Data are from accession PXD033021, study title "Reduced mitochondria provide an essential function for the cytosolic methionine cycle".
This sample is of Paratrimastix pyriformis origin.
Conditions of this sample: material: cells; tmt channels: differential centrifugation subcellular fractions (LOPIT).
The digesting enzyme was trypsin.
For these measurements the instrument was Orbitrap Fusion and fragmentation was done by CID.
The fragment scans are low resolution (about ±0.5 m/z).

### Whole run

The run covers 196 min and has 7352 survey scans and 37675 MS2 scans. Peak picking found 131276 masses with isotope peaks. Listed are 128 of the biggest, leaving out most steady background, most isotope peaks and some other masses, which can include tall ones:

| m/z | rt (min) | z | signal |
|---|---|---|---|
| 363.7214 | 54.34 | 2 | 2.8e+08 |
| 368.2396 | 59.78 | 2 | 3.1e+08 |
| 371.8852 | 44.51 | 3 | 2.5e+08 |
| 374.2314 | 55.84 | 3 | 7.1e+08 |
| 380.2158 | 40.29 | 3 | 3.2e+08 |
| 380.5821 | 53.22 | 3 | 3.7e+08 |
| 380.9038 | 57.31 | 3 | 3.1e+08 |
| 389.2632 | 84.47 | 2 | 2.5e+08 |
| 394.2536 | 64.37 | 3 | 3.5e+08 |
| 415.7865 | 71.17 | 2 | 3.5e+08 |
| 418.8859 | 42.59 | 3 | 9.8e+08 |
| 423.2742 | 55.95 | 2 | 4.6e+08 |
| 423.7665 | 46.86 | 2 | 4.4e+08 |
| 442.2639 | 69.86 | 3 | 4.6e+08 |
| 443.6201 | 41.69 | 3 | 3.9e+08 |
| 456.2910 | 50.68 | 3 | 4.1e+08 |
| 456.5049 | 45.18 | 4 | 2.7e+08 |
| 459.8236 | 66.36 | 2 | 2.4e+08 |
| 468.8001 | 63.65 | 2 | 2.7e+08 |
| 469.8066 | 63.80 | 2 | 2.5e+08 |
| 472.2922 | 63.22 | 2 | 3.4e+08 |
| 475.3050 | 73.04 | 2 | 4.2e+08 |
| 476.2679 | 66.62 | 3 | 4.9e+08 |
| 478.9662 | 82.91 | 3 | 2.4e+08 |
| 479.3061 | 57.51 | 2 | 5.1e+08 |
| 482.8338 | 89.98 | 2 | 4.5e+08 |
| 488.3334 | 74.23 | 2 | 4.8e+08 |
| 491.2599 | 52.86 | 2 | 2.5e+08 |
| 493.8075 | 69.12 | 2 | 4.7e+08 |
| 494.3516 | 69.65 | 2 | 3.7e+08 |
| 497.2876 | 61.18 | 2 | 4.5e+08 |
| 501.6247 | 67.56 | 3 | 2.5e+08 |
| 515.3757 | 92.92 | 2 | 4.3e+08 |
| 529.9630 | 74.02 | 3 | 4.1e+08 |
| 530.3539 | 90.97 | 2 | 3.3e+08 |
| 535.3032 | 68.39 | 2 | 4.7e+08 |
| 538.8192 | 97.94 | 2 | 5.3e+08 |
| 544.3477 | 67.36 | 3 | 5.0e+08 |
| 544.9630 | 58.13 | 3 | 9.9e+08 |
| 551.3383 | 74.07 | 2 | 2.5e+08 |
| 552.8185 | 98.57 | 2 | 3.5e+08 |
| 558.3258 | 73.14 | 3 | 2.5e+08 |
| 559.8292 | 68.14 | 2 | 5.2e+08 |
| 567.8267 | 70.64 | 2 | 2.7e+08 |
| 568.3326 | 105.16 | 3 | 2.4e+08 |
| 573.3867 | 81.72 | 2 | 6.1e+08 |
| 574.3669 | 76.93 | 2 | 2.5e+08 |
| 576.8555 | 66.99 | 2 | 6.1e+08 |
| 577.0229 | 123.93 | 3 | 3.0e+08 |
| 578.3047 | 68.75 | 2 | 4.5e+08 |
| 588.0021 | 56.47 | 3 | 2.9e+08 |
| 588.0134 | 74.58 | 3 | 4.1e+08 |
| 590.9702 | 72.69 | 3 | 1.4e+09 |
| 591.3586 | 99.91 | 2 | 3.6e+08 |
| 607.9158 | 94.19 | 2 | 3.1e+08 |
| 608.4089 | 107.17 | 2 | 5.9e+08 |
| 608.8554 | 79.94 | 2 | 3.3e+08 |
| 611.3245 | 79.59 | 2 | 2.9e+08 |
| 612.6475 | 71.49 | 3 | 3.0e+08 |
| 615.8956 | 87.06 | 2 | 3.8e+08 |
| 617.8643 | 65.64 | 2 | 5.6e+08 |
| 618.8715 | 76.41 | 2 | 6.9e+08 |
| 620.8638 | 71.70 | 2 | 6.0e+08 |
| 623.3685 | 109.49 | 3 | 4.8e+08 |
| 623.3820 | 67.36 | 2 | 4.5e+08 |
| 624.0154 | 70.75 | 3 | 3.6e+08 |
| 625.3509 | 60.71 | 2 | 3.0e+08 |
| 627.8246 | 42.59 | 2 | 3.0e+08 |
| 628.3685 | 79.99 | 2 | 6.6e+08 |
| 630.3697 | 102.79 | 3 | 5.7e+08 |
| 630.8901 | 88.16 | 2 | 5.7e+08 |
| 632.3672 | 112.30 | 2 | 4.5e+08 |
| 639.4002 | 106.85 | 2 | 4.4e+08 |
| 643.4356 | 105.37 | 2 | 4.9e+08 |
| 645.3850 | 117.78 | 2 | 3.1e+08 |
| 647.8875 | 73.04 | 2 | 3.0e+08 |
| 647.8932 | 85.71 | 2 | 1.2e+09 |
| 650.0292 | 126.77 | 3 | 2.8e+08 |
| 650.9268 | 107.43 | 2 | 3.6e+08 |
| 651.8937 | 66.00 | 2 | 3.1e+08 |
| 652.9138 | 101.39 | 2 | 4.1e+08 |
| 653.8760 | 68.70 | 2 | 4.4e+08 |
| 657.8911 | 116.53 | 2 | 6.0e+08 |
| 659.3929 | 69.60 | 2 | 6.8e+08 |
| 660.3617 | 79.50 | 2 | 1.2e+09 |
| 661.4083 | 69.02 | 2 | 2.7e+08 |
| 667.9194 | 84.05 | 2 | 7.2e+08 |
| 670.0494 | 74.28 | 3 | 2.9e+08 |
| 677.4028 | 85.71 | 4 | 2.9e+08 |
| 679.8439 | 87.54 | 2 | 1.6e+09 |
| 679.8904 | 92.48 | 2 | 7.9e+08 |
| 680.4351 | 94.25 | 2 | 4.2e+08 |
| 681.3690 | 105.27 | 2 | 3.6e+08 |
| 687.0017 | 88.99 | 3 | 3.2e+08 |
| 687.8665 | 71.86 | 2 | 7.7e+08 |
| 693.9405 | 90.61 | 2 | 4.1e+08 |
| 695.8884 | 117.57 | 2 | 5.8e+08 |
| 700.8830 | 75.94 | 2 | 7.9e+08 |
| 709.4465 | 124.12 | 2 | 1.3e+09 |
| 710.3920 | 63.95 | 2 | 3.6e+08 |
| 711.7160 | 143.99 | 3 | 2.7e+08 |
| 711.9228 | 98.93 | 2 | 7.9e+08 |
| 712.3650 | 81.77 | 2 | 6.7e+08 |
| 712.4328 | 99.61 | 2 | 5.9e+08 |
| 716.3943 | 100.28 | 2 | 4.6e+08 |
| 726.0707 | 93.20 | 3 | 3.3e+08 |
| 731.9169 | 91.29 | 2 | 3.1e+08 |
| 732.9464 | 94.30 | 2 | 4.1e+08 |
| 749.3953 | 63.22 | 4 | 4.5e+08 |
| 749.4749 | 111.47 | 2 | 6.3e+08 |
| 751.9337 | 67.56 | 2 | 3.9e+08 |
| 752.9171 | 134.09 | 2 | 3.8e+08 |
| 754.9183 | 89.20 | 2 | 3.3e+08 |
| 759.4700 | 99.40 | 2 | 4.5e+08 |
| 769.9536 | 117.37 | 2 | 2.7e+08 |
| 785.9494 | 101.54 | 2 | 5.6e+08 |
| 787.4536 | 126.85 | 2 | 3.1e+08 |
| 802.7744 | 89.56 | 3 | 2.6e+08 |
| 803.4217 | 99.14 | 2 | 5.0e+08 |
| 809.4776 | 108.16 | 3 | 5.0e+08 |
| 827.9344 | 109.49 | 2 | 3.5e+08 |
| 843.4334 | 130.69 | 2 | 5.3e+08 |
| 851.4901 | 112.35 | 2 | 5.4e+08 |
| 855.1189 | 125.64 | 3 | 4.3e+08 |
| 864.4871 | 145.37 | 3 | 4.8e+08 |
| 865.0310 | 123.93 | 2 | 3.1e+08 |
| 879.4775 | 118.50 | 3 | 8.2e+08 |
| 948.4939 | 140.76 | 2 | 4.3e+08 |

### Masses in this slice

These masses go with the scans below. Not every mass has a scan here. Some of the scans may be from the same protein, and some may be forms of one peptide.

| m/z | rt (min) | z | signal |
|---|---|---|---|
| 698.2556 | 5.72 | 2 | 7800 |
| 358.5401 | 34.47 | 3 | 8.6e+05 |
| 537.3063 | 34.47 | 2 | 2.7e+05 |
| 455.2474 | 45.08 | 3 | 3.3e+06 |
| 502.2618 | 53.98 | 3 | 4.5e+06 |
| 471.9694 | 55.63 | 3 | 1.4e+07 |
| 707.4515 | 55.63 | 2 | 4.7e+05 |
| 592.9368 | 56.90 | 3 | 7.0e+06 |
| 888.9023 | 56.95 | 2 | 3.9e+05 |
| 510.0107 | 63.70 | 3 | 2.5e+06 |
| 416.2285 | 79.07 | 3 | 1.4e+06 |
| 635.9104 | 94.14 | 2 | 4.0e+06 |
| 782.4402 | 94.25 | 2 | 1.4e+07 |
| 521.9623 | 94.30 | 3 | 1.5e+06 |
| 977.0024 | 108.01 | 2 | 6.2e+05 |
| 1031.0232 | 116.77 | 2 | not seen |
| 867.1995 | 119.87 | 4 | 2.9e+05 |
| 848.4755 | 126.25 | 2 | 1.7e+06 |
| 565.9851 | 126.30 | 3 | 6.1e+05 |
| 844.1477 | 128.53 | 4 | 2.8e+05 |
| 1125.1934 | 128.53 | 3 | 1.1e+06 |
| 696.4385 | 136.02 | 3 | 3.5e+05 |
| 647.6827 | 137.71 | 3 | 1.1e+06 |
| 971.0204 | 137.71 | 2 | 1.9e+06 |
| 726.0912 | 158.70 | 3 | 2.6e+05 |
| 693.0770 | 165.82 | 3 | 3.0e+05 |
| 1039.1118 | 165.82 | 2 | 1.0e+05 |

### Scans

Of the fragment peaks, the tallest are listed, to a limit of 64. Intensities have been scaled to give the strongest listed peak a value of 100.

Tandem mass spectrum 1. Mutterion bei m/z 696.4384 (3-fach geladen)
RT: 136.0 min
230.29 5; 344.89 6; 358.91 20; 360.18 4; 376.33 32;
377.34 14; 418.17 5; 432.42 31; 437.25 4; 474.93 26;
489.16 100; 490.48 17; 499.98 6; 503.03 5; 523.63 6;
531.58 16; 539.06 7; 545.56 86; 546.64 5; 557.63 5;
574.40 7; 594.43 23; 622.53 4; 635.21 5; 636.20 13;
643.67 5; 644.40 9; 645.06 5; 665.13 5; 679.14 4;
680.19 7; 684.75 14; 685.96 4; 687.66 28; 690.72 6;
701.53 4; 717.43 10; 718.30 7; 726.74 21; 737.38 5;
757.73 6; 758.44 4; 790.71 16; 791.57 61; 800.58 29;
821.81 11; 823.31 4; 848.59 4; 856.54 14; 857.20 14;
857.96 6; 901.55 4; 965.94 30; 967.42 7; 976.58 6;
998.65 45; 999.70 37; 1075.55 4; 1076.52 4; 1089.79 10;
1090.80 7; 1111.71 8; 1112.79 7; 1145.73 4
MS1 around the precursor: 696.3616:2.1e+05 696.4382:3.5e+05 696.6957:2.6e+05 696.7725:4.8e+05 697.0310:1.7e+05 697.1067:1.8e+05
Interpretation: (+229.16)-K(+229.16)EFILPTLLQISAR
Estimated probability: 0.99
Fragment assignments: 489.16 (b4 2+), 545.56 (b5 2+), 998.65 (y9), 432.42 (b3 2+), 800.58 (y7), 687.66 (y6), 358.91 (b2 2+), 821.81 (b10 2+), 1089.79 (b5), 644.40 (b7 2+), 1111.71 (y10), 574.40 (y5), 1090.80 (b5 isotope), 757.73 (b9 2+), 976.58 (b4), 499.98 (y9 2+), 901.55 (y8)

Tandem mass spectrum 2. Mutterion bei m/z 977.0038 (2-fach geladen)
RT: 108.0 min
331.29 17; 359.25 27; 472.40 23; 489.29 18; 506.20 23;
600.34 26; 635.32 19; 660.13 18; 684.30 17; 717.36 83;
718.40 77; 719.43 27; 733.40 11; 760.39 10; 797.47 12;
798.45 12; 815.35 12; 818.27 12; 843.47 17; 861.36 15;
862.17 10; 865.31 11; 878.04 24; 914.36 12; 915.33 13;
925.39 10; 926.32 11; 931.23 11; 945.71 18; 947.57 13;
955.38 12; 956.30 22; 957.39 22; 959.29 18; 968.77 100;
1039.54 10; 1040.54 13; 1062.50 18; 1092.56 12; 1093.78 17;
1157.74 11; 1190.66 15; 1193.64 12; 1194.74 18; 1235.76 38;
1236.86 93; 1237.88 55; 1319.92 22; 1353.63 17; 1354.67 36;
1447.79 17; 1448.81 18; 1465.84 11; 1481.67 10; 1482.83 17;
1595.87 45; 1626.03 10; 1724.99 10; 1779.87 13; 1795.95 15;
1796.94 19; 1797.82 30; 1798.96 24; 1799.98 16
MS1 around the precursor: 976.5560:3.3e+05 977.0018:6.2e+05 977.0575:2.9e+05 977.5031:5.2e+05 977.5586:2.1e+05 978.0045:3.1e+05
Interpretation: (+229.16)-ELQC(+57.02)TLSQEEFLAR
Estimated probability: 0.99
Fragment assignments: 359.25 (y3 or b1), 600.34 (b3), 506.20 (y4), 472.40 (b2), 635.32 (y5), 489.29 (y4-NH3), 1448.81 (b10 isotope), 843.47 (b5-H2O), 331.29 (a1), 1353.63 (y11), 1447.79 (b10), 861.36 (b5), 1193.64 (y10), 1092.56 (y9), 1481.67 (y12), 862.17 (b5 isotope), 760.39 (b4)

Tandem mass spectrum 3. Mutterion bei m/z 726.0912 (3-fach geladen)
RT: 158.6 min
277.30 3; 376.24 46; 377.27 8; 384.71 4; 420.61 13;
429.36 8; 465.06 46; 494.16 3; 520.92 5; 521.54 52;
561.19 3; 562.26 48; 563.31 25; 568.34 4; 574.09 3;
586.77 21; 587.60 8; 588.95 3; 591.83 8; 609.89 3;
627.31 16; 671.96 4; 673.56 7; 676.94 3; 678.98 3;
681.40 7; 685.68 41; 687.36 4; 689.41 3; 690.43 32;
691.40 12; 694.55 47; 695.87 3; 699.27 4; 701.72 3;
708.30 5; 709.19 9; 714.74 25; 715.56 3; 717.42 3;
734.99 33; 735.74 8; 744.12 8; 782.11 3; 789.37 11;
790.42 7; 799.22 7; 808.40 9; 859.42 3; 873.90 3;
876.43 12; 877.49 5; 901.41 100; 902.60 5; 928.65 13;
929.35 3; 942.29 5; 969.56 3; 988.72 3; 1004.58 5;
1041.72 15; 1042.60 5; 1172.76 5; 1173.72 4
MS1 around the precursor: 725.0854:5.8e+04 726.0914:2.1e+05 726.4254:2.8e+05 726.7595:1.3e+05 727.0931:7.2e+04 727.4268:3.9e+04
Interpretation: (+229.16)-ILTAASAALMQSVQWK(+229.16)
Estimated probability: 0.99
Fragment assignments: 901.41 (b15 2+), 521.54 (b9 2+), 562.26 (y2), 694.55 (b12 2+), 465.06 (b8 2+), 376.24 (y1), 685.68 (b12-H2O 2+), 734.99 (b13-H2O 2+), 690.43 (y3), 586.77 (b10 2+), 1041.72 (b9), 928.65 (b8), 876.43 (y5), 691.40 (y3 isotope), 789.37 (y4), 808.40 (b14 2+), 429.36 (b7 2+), 377.27 (y1 isotope), 744.12 (b13 2+), 790.42 (y4 isotope), 681.40 (b5-H2O), 1042.60 (b9 isotope), 877.49 (y5 isotope), 1004.58 (y6), 1172.76 (b10), 1173.72 (b10 isotope), 859.42 (y5-NH3), 695.87 (y10 2+)

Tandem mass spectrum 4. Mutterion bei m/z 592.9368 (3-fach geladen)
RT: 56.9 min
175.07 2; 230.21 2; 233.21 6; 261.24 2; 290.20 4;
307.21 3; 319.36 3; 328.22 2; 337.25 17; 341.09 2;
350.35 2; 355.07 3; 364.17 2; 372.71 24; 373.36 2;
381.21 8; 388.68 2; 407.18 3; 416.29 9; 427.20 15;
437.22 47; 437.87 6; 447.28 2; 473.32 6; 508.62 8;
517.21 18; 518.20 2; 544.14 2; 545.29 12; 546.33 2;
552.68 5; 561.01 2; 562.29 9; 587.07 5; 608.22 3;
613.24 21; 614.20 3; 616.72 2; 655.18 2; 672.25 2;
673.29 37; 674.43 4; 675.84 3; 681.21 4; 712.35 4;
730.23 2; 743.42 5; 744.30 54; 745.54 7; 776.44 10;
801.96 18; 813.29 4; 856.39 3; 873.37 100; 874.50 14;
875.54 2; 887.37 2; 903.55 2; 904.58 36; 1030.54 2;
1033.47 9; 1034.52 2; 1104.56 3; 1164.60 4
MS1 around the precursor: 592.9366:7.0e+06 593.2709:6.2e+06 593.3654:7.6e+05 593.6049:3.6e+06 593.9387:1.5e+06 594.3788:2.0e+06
Interpretation: (+229.16)-ADEQAC(+57.02)PYWHDR
Estimated probability: 0.99
Fragment assignments: 873.37 (y6), 744.30 (b10 2+ or b5), 437.22 (y6 2+), 673.29 (b4), 904.58 (b6), 372.71 (b5 2+), 613.24 (y4), 801.96 (b11 2+), 517.21 (y7 2+ or a3), 337.25 (b4 2+), 427.20 (y3), 874.50 (y6 isotope), 545.29 (b3), 776.44 (y5), 416.29 (b2), 1033.47 (y7), 552.68 (y8 2+), 1164.60 (b8), 674.43 (b4 isotope), 290.20 (y2), 681.21 (y10 2+), 675.84 (b9 2+), 614.20 (y4 isotope), 856.39 (y6-NH3), 1104.56 (y8), 307.21 (y4 2+), 175.07 (y1), 672.25 (y10-H2O 2+), 887.37 (b6-NH3), 388.68 (y5 2+), 616.72 (y9 2+), 1034.52 (y7 isotope), 546.33 (b3 isotope)

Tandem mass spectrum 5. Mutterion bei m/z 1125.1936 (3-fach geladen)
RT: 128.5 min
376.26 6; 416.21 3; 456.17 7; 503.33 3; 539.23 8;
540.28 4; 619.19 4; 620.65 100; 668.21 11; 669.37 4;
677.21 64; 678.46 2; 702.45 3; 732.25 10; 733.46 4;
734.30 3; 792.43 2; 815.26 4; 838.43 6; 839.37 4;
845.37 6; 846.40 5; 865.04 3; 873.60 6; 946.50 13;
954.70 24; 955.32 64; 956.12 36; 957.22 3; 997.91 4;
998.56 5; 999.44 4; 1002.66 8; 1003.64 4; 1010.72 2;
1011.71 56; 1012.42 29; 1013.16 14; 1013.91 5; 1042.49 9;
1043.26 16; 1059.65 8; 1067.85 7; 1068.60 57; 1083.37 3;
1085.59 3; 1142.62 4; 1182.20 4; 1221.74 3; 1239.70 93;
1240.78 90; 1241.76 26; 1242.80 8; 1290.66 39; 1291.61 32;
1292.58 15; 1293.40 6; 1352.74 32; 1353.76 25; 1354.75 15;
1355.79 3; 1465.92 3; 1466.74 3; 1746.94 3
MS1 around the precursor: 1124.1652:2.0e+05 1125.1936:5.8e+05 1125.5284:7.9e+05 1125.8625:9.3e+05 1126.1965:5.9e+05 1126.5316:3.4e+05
Interpretation: (+229.16)-SVSC(+57.02)EGYDYPDDQYILPGSC(+57.02)GLEYK(+229.16)
Estimated probability: 0.99
Fragment assignments: 620.65 (y9 2+), 1239.70 (y9), 1240.78 (y9 isotope), 955.32 (b14 2+), 677.21 (y10 2+), 1011.71 (b15 2+), 1290.66 (b9), 1352.74 (y10), 1012.42 (b7), 668.21 (y3), 1042.49 (y16 2+), 1002.66 (b15-H2O 2+), 539.23 (y2), 838.43 (y5), 873.60 (b13 2+), 376.26 (y1), 998.56 (y6), 815.26 (y12 2+), 839.37 (y5 isotope), 999.44 (y6 isotope), 540.28 (y2 isotope), 669.37 (y3 isotope), 1142.62 (y8), 416.21 (b2), 1221.74 (y9-H2O), 1085.59 (y7), 1466.74 (y11 isotope), 1465.92 (y11), 503.33 (b3), 792.43 (b5)

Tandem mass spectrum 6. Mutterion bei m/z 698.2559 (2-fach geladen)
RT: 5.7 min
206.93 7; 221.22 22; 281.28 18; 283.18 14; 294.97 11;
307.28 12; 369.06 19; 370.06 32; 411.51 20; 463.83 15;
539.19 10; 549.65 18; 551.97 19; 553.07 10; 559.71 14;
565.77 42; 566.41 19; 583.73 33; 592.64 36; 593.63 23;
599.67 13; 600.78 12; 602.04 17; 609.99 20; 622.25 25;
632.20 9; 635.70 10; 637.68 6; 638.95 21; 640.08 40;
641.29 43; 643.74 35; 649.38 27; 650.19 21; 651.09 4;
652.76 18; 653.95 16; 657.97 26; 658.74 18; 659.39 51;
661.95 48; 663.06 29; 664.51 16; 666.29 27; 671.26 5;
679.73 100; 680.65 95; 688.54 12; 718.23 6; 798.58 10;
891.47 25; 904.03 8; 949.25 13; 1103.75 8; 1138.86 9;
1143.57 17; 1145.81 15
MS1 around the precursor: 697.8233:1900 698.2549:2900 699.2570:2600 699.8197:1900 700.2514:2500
Interpretation: unknown

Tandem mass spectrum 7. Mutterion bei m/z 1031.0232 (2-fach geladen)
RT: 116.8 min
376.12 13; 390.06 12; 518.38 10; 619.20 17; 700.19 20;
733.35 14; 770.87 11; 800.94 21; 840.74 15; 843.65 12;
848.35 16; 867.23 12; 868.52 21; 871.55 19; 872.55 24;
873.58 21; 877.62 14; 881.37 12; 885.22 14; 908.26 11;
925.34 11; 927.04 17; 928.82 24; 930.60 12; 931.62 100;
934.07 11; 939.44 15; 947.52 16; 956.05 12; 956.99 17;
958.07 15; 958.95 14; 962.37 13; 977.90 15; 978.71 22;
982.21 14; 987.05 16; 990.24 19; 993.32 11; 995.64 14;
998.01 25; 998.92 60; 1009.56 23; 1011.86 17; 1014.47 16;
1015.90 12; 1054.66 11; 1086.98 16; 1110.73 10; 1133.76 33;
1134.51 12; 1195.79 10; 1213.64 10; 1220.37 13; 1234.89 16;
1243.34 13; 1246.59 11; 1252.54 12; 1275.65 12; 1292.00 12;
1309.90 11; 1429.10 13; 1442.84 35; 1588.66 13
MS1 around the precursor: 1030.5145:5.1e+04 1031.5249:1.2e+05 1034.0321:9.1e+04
Interpretation: (+42.01)-M(+15.99)EAAGTPVLVSVDGNDAK(+229.16)
Estimated probability: 0.99
Fragment assignments: 1442.84 (y12), 1133.76 (y9), 1009.56 (b10-H2O), 800.94 (y14 2+), 619.20 (b6), 947.52 (y7), 848.35 (y6), 733.35 (y5), 376.12 (y1), 390.06 (b3), 1246.59 (y10), 518.38 (b5), 1213.64 (b12)

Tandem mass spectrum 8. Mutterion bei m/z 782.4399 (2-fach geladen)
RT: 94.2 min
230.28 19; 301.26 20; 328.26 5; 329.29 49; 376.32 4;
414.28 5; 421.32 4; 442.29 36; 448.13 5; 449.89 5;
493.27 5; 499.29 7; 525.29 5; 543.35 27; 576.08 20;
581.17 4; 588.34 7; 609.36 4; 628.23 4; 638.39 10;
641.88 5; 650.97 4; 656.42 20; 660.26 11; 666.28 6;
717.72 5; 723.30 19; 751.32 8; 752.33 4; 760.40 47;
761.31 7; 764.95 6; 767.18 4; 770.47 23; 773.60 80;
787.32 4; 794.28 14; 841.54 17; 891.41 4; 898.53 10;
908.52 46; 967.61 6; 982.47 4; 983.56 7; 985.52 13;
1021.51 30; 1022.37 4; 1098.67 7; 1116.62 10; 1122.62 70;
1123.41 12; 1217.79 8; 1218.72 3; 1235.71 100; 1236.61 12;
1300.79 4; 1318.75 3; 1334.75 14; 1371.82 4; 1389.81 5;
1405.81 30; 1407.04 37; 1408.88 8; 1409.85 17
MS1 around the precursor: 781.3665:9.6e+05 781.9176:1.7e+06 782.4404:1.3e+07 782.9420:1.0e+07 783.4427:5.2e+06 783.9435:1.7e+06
Interpretation: (+229.16)-VITLNAGSMTTAR
Estimated probability: 0.99
Fragment assignments: 1235.71 (y12), 773.60 (precursor-H2O 2+), 1122.62 (y11), 329.29 (b1), 908.52 (y9), 442.29 (b2), 1021.51 (y10), 543.35 (b3), 770.47 (b5), 656.42 (b4), 301.26 (a1), 723.30 (y7), 841.54 (b6), 794.28 (y8), 985.52 (b8), 1236.61 (y12 isotope), 898.53 (b7), 1116.62 (b9), 638.39 (b4-H2O), 1217.79 (b10), 1098.67 (b9-H2O), 666.28 (y6), 967.61 (b8-H2O), 525.29 (b3-H2O), 414.28 (a2), 1389.81 (b12), 448.13 (y4), 891.41 (y9-NH3), 1300.79 (b11-H2O), 1371.82 (b12-H2O), 1022.37 (y10 isotope), 1318.75 (b11), 1218.72 (b10 isotope)

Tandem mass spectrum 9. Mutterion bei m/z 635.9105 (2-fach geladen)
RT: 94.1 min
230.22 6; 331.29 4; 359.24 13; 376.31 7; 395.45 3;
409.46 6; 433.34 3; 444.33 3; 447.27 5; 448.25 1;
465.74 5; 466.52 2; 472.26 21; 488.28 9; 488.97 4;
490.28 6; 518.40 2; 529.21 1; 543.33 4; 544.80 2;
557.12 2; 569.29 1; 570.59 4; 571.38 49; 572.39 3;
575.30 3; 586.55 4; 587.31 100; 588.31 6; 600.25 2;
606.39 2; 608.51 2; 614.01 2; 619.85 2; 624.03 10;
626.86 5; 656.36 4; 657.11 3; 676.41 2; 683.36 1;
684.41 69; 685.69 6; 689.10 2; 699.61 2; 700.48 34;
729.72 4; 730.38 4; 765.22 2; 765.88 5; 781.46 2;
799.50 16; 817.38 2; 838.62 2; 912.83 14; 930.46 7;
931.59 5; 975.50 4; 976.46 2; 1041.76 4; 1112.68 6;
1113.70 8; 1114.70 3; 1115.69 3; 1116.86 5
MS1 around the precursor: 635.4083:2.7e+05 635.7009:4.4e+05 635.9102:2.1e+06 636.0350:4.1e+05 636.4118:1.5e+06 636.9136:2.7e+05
Interpretation: (+229.16)-ELVLPGGK(+229.16)
Estimated probability: 0.99
Fragment assignments: 587.31 (y4), 684.41 (b4), 571.38 (b3), 700.48 (y5), 472.26 (b2), 799.50 (y6), 359.24 (b1), 376.31 (y1), 588.31 (y4 isotope), 490.28 (y3), 626.86 (precursor-H2O 2+), 331.29 (a1), 543.33 (a3), 433.34 (y2), 572.39 (b3 isotope), 444.33 (a2), 838.62 (b6)

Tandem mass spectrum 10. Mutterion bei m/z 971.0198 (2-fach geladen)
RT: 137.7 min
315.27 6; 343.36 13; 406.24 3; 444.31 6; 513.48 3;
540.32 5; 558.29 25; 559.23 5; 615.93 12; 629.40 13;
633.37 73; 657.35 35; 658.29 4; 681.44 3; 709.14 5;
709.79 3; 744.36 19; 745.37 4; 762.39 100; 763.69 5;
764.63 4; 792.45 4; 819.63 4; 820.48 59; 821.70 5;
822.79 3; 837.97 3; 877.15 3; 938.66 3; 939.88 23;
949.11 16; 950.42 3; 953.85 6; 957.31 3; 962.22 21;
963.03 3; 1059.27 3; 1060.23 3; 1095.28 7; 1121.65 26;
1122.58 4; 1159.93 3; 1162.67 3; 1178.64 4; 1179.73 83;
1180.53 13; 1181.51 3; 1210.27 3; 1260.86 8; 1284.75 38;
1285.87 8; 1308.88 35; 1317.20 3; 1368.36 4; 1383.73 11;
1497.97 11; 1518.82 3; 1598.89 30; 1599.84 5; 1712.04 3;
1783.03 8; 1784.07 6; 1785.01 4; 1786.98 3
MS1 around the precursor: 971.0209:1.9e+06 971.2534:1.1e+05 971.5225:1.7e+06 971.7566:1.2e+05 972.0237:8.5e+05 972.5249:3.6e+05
Interpretation: (+229.16)-ITNVYFPDEPLTFR
Estimated probability: 0.99
Fragment assignments: 762.39 (y6), 1179.73 (b8), 633.37 (y5), 820.48 (b5), 1284.75 (y10), 1308.88 (b9), 657.35 (b4), 1598.89 (y13), 1121.65 (y9), 558.29 (b3), 962.22 (precursor-H2O 2+), 744.36 (y6-H2O), 629.40 (a4), 343.36 (b1), 1383.73 (y11), 1497.97 (y12), 1285.87 (y10 isotope), 444.31 (b2), 315.27 (a1), 540.32 (b3-H2O), 1599.84 (y13 isotope), 559.23 (b3 isotope), 658.29 (b4 isotope), 1122.58 (y9 isotope), 792.45 (a5), 1162.67 (b8-NH3), 1518.82 (b11), 950.42 (b6-NH3), 406.24 (y3-NH3)

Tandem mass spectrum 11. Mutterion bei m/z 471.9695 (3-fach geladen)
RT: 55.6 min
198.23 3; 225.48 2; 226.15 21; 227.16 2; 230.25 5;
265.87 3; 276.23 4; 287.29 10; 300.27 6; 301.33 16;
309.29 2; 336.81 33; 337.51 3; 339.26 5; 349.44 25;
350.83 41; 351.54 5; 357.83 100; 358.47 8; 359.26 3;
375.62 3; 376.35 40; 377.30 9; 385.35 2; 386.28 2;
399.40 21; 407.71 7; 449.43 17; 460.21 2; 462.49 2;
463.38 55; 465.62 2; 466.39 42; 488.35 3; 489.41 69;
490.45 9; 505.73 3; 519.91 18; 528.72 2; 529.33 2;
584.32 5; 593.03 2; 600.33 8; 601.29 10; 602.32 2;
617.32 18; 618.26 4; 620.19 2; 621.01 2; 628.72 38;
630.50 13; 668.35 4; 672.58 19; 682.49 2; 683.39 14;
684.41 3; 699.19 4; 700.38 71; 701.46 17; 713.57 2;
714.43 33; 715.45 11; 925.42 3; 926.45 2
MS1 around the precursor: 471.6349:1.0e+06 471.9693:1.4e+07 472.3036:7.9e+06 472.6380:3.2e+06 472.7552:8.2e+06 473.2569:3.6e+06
Interpretation: (+229.16)-RGSAVPQLK(+229.16)
Estimated probability: 0.99
Fragment assignments: 357.83 (y4 2+), 700.38 (b5), 489.41 (y2), 463.38 (b7 2+), 350.83 (b5 2+), 376.35 (y1), 714.43 (y4), 399.40 (b6 2+), 519.91 (b8 2+), 617.32 (y3), 701.46 (b5 isotope), 301.33 (b4 2+), 683.39 (b5-NH3), 715.45 (y4 isotope), 601.29 (b4), 490.45 (y2 isotope), 377.30 (y1 isotope), 600.33 (y3-NH3), 584.32 (b4-NH3), 618.26 (y3 isotope), 925.42 (b7), 684.41 (b5-NH3 isotope), 602.32 (b4 isotope), 926.45 (b7 isotope)

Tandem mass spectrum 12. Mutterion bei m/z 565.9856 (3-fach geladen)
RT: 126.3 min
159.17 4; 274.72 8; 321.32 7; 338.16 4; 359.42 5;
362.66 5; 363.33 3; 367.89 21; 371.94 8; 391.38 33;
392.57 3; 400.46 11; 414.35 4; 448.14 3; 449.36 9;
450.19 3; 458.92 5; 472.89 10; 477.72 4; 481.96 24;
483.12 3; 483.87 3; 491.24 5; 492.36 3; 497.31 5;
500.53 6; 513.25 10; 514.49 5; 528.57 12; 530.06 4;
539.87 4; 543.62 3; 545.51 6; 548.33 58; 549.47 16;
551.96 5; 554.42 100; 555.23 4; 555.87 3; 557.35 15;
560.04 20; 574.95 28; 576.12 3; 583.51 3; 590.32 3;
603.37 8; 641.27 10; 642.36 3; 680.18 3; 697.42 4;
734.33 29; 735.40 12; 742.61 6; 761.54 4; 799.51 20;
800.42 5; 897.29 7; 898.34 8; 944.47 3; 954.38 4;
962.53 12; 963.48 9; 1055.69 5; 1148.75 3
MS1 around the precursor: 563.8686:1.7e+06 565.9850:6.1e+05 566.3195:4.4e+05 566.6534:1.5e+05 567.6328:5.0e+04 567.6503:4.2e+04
Interpretation: (+229.16)-LAVQTGYWPLYR
Estimated probability: 0.99
Fragment assignments: 548.33 (y4), 391.38 (b6-H2O 2+), 734.33 (y5), 574.95 (b8 2+), 481.96 (b7 2+), 367.89 (y5 2+), 560.04 (precursor-H2O 3+), 799.51 (b6), 549.47 (y4 isotope), 528.57 (y8 2+), 735.40 (y5 isotope), 962.53 (b7), 400.46 (b6 2+), 641.27 (b4), 513.25 (b3), 472.89 (b7-H2O 2+), 449.36 (y6 2+), 371.94 (b5 2+), 274.72 (y4 2+), 897.29 (y6), 742.61 (b5), 800.42 (b6 isotope), 1055.69 (y8), 477.72 (y7 2+), 954.38 (y7), 761.54 (b11 2+), 159.17 (imm. W), 414.35 (b2), 338.16 (y2), 1148.75 (b8), 944.47 (b7-H2O), 642.36 (b4 isotope)

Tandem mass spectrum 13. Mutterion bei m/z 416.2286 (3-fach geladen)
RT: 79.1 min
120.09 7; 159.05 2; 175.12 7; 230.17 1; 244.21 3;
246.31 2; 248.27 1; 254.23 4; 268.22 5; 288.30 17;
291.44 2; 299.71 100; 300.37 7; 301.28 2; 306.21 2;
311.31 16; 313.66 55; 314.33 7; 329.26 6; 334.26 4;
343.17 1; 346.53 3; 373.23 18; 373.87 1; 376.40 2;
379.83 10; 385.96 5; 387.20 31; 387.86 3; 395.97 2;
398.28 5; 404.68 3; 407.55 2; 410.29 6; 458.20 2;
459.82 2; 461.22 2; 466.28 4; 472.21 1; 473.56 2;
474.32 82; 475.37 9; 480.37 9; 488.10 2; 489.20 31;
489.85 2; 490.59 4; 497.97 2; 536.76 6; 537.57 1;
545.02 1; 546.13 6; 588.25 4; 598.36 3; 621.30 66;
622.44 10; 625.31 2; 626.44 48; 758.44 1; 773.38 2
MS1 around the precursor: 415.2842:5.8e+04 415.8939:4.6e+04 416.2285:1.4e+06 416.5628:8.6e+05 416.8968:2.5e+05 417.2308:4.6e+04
Interpretation: (+229.16)-VC(+57.02)HFWLR
Estimated probability: 0.99
Fragment assignments: 474.32 (y3), 621.30 (y4), 313.66 (b3 2+), 626.44 (b3), 489.20 (b2), 387.20 (b4 2+), 288.30 (y2), 311.31 (y4 2+), 622.44 (y4 isotope), 379.83 (y5 2+), 475.37 (y3 isotope), 480.37 (b5 2+), 175.12 (y1), 120.09 (imm. F), 536.76 (b6 2+), 329.26 (b1), 598.36 (a3), 461.22 (a2), 773.38 (b4)

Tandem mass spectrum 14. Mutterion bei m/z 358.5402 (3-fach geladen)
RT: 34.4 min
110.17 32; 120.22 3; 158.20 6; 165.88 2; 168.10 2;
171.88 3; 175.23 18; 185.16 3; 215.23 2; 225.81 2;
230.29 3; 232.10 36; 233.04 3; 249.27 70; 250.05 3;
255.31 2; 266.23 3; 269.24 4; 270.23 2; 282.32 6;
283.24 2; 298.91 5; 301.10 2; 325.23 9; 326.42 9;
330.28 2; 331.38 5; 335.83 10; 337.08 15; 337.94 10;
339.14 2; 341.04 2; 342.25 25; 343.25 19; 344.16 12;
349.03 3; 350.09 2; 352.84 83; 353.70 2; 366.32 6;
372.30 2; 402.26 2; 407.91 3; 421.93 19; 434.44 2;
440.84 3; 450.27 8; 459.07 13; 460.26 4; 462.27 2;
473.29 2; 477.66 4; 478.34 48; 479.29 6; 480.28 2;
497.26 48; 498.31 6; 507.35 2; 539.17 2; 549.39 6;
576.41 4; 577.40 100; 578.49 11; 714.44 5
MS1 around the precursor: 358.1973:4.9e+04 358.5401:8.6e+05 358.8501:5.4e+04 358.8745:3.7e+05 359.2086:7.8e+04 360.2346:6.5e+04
Interpretation: (+229.16)-TFVHQGR
Estimated probability: 0.99
Fragment assignments: 577.40 (b3), 352.84 (precursor-H2O 3+), 249.27 (y4 2+), 478.34 (b2), 497.26 (y4), 232.10 (y2), 110.17 (imm. H), 342.25 (y3-H2O), 421.93 (b5 2+), 175.23 (y1), 578.49 (b3 isotope), 498.31 (y4 isotope), 549.39 (a3), 479.29 (b2 isotope), 714.44 (b4), 331.38 (b1), 298.91 (y5 2+), 120.22 (imm. F)

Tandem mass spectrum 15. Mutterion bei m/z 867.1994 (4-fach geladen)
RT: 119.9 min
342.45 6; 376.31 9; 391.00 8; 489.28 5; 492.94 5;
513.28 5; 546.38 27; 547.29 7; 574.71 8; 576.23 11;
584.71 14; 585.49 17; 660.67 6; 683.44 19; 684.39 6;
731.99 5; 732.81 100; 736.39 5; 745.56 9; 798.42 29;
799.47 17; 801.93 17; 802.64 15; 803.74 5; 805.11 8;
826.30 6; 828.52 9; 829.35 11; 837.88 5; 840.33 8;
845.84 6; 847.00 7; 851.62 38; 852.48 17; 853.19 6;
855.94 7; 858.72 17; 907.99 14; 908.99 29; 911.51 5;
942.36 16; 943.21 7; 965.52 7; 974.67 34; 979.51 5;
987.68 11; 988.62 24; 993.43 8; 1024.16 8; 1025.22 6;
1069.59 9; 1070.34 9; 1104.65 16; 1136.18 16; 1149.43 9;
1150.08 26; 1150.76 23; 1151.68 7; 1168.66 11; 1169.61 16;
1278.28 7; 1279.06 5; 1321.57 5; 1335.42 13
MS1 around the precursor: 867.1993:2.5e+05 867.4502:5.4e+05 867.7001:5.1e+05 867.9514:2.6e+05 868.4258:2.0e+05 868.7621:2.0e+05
Interpretation: (+229.16)-ALVEADRYPGTSLVIC(+57.02)YC(+57.02)PC(+57.02)IN(+0.98)HGLK(+229.16)
Estimated probability: 0.98
Fragment assignments: 851.62 (b14 2+), 798.42 (y5), 546.38 (y3), 683.44 (y4), 799.47 (y5 isotope), 801.93 (b13 2+), 942.36 (y22 3+), 907.99 (b15 2+), 1168.66 (y8), 828.52 (b6), 1149.43 (b18 2+), 745.56 (b12 2+), 376.31 (y1), 1069.59 (b17 2+), 547.29 (y3 isotope), 1278.28 (b20 2+), 684.39 (y4 isotope), 342.45 (y4 2+), 911.51 (y6), 513.28 (b3), 492.94 (b7 2+), 489.28 (y2)

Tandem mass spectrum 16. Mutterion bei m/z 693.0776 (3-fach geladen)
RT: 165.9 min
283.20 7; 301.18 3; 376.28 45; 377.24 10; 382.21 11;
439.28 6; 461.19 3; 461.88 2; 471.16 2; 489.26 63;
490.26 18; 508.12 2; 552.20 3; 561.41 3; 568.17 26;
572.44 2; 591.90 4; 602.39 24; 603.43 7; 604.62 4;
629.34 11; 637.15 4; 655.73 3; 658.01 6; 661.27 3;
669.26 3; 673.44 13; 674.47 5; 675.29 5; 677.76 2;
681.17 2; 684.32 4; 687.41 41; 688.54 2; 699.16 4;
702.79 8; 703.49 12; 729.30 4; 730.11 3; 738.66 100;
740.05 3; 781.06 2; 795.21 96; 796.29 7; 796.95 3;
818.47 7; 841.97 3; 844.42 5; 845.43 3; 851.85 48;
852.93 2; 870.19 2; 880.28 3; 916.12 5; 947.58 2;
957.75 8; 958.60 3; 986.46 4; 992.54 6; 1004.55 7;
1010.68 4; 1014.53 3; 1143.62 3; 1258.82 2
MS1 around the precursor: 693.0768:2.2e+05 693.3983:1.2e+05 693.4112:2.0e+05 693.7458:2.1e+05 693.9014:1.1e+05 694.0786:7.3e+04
Interpretation: (+229.16)-LLC(+57.02)LDLGQDFAIIK(+229.16)
Estimated probability: 0.99
Fragment assignments: 738.66 (b11 2+), 795.21 (b12 2+), 489.26 (y2), 851.85 (b13 2+), 376.28 (y1), 687.41 (precursor-H2O 3+), 602.39 (y3), 490.26 (y2 isotope), 673.44 (y4), 629.34 (b9 2+), 377.24 (y1 isotope), 603.43 (y3 isotope), 674.47 (y4 isotope), 844.42 (b5), 845.43 (b5 isotope), 1014.53 (b7)

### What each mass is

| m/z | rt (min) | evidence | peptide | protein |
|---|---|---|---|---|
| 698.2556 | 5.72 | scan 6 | unassigned | - |
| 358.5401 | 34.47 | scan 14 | (+229.16)-TFVHQGR | CubicO group peptidase (A0ABQ8UTU1) |
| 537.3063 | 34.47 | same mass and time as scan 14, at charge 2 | (+229.16)-TFVHQGR | CubicO group peptidase (A0ABQ8UTU1) |
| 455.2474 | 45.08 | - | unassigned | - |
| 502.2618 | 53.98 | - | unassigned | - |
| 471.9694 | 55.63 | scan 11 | (+229.16)-RGSAVPQLK(+229.16) | Store-operated calcium entry-associated regulatory factor (A0ABQ8UUC9) |
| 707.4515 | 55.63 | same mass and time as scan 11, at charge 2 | (+229.16)-RGSAVPQLK(+229.16) | Store-operated calcium entry-associated regulatory factor (A0ABQ8UUC9) |
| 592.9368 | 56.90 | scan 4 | (+229.16)-ADEQAC(+57.02)PYWHDR | SH3 domain-containing protein (A0ABQ8UF51) |
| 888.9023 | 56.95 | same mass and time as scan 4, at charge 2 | (+229.16)-ADEQAC(+57.02)PYWHDR | SH3 domain-containing protein (A0ABQ8UF51) |
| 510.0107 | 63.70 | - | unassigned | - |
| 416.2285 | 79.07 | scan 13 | (+229.16)-VC(+57.02)HFWLR | SH3 domain-containing protein (A0ABQ8UF51) |
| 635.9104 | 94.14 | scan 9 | (+229.16)-ELVLPGGK(+229.16) | CubicO group peptidase (A0ABQ8UTU1) |
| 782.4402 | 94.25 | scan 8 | (+229.16)-VITLNAGSMTTAR | Store-operated calcium entry-associated regulatory factor (A0ABQ8UUC9) |
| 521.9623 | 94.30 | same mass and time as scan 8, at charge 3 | (+229.16)-VITLNAGSMTTAR | Store-operated calcium entry-associated regulatory factor (A0ABQ8UUC9) |
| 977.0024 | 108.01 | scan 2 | (+229.16)-ELQC(+57.02)TLSQEEFLAR | Uncharacterized protein (A0ABQ8UJF6) |
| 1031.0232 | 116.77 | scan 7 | (+42.01)-M(+15.99)EAAGTPVLVSVDGNDAK(+229.16) | Uncharacterized protein (A0ABQ8UJF6) |
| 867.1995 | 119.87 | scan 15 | (+229.16)-ALVEADRYPGTSLVIC(+57.02)YC(+57.02)PC(+57.02)IN(+0.98)HGLK(+229.16) | Pyruvate:ferredoxin oxidoreductase (A0ABQ8U3Y7) |
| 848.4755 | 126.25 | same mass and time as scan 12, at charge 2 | (+229.16)-LAVQTGYWPLYR | Pyruvate:ferredoxin oxidoreductase (A0ABQ8U3Y7) |
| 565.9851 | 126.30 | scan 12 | (+229.16)-LAVQTGYWPLYR | Pyruvate:ferredoxin oxidoreductase (A0ABQ8U3Y7) |
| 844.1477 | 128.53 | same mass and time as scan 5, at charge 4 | (+229.16)-SVSC(+57.02)EGYDYPDDQYILPGSC(+57.02)GLEYK(+229.16) | Store-operated calcium entry-associated regulatory factor (A0ABQ8UUC9) |
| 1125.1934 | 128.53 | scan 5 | (+229.16)-SVSC(+57.02)EGYDYPDDQYILPGSC(+57.02)GLEYK(+229.16) | Store-operated calcium entry-associated regulatory factor (A0ABQ8UUC9) |
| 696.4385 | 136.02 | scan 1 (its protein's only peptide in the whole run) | (+229.16)-K(+229.16)EFILPTLLQISAR | Growth hormone regulated TBC protein 1 A (A0ABQ8U6H7) (rests on one peptide) |
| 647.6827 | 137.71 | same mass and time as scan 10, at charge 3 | (+229.16)-ITNVYFPDEPLTFR | CubicO group peptidase (A0ABQ8UTU1) |
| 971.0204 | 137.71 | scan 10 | (+229.16)-ITNVYFPDEPLTFR | CubicO group peptidase (A0ABQ8UTU1) |
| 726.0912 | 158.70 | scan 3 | (+229.16)-ILTAASAALMQSVQWK(+229.16) | CubicO group peptidase (A0ABQ8UTU1) |
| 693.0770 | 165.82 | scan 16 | (+229.16)-LLC(+57.02)LDLGQDFAIIK(+229.16) | a variant or close relative of Uncharacterized protein (A0ABQ8UJF6) |
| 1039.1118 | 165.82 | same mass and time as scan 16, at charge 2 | (+229.16)-LLC(+57.02)LDLGQDFAIIK(+229.16) | a variant or close relative of Uncharacterized protein (A0ABQ8UJF6) |

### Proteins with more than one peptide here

- Scans 2, 7 and 16: 3 peptides of Uncharacterized protein (PAPYR_7754, A0ABQ8UJF6) or of its close relatives.
- Scans 3, 9, 10 and 14: 4 peptides of CubicO group peptidase (PAPYR_524, A0ABQ8UTU1). These scans cover residues 310-323, 355-362, 528-543 and 623-629 of its 629 residues.
- Scans 4 and 13: 2 peptides of SH3 domain-containing protein (PAPYR_6438, A0ABQ8UF51). These scans cover residues 1472-1483 and 1485-1491 of its 1843 residues.
- Scans 5, 8 and 11: 3 peptides of Store-operated calcium entry-associated regulatory factor (PAPYR_746, A0ABQ8UUC9). These scans cover residues 43-64 and 111-135 of its 345 residues.
- Scans 12 and 15: 2 peptides of Pyruvate:ferredoxin oxidoreductase (PAPYR_13313, A0ABQ8U3Y7). These scans cover residues 26-51 and 63-74 of its 162 residues.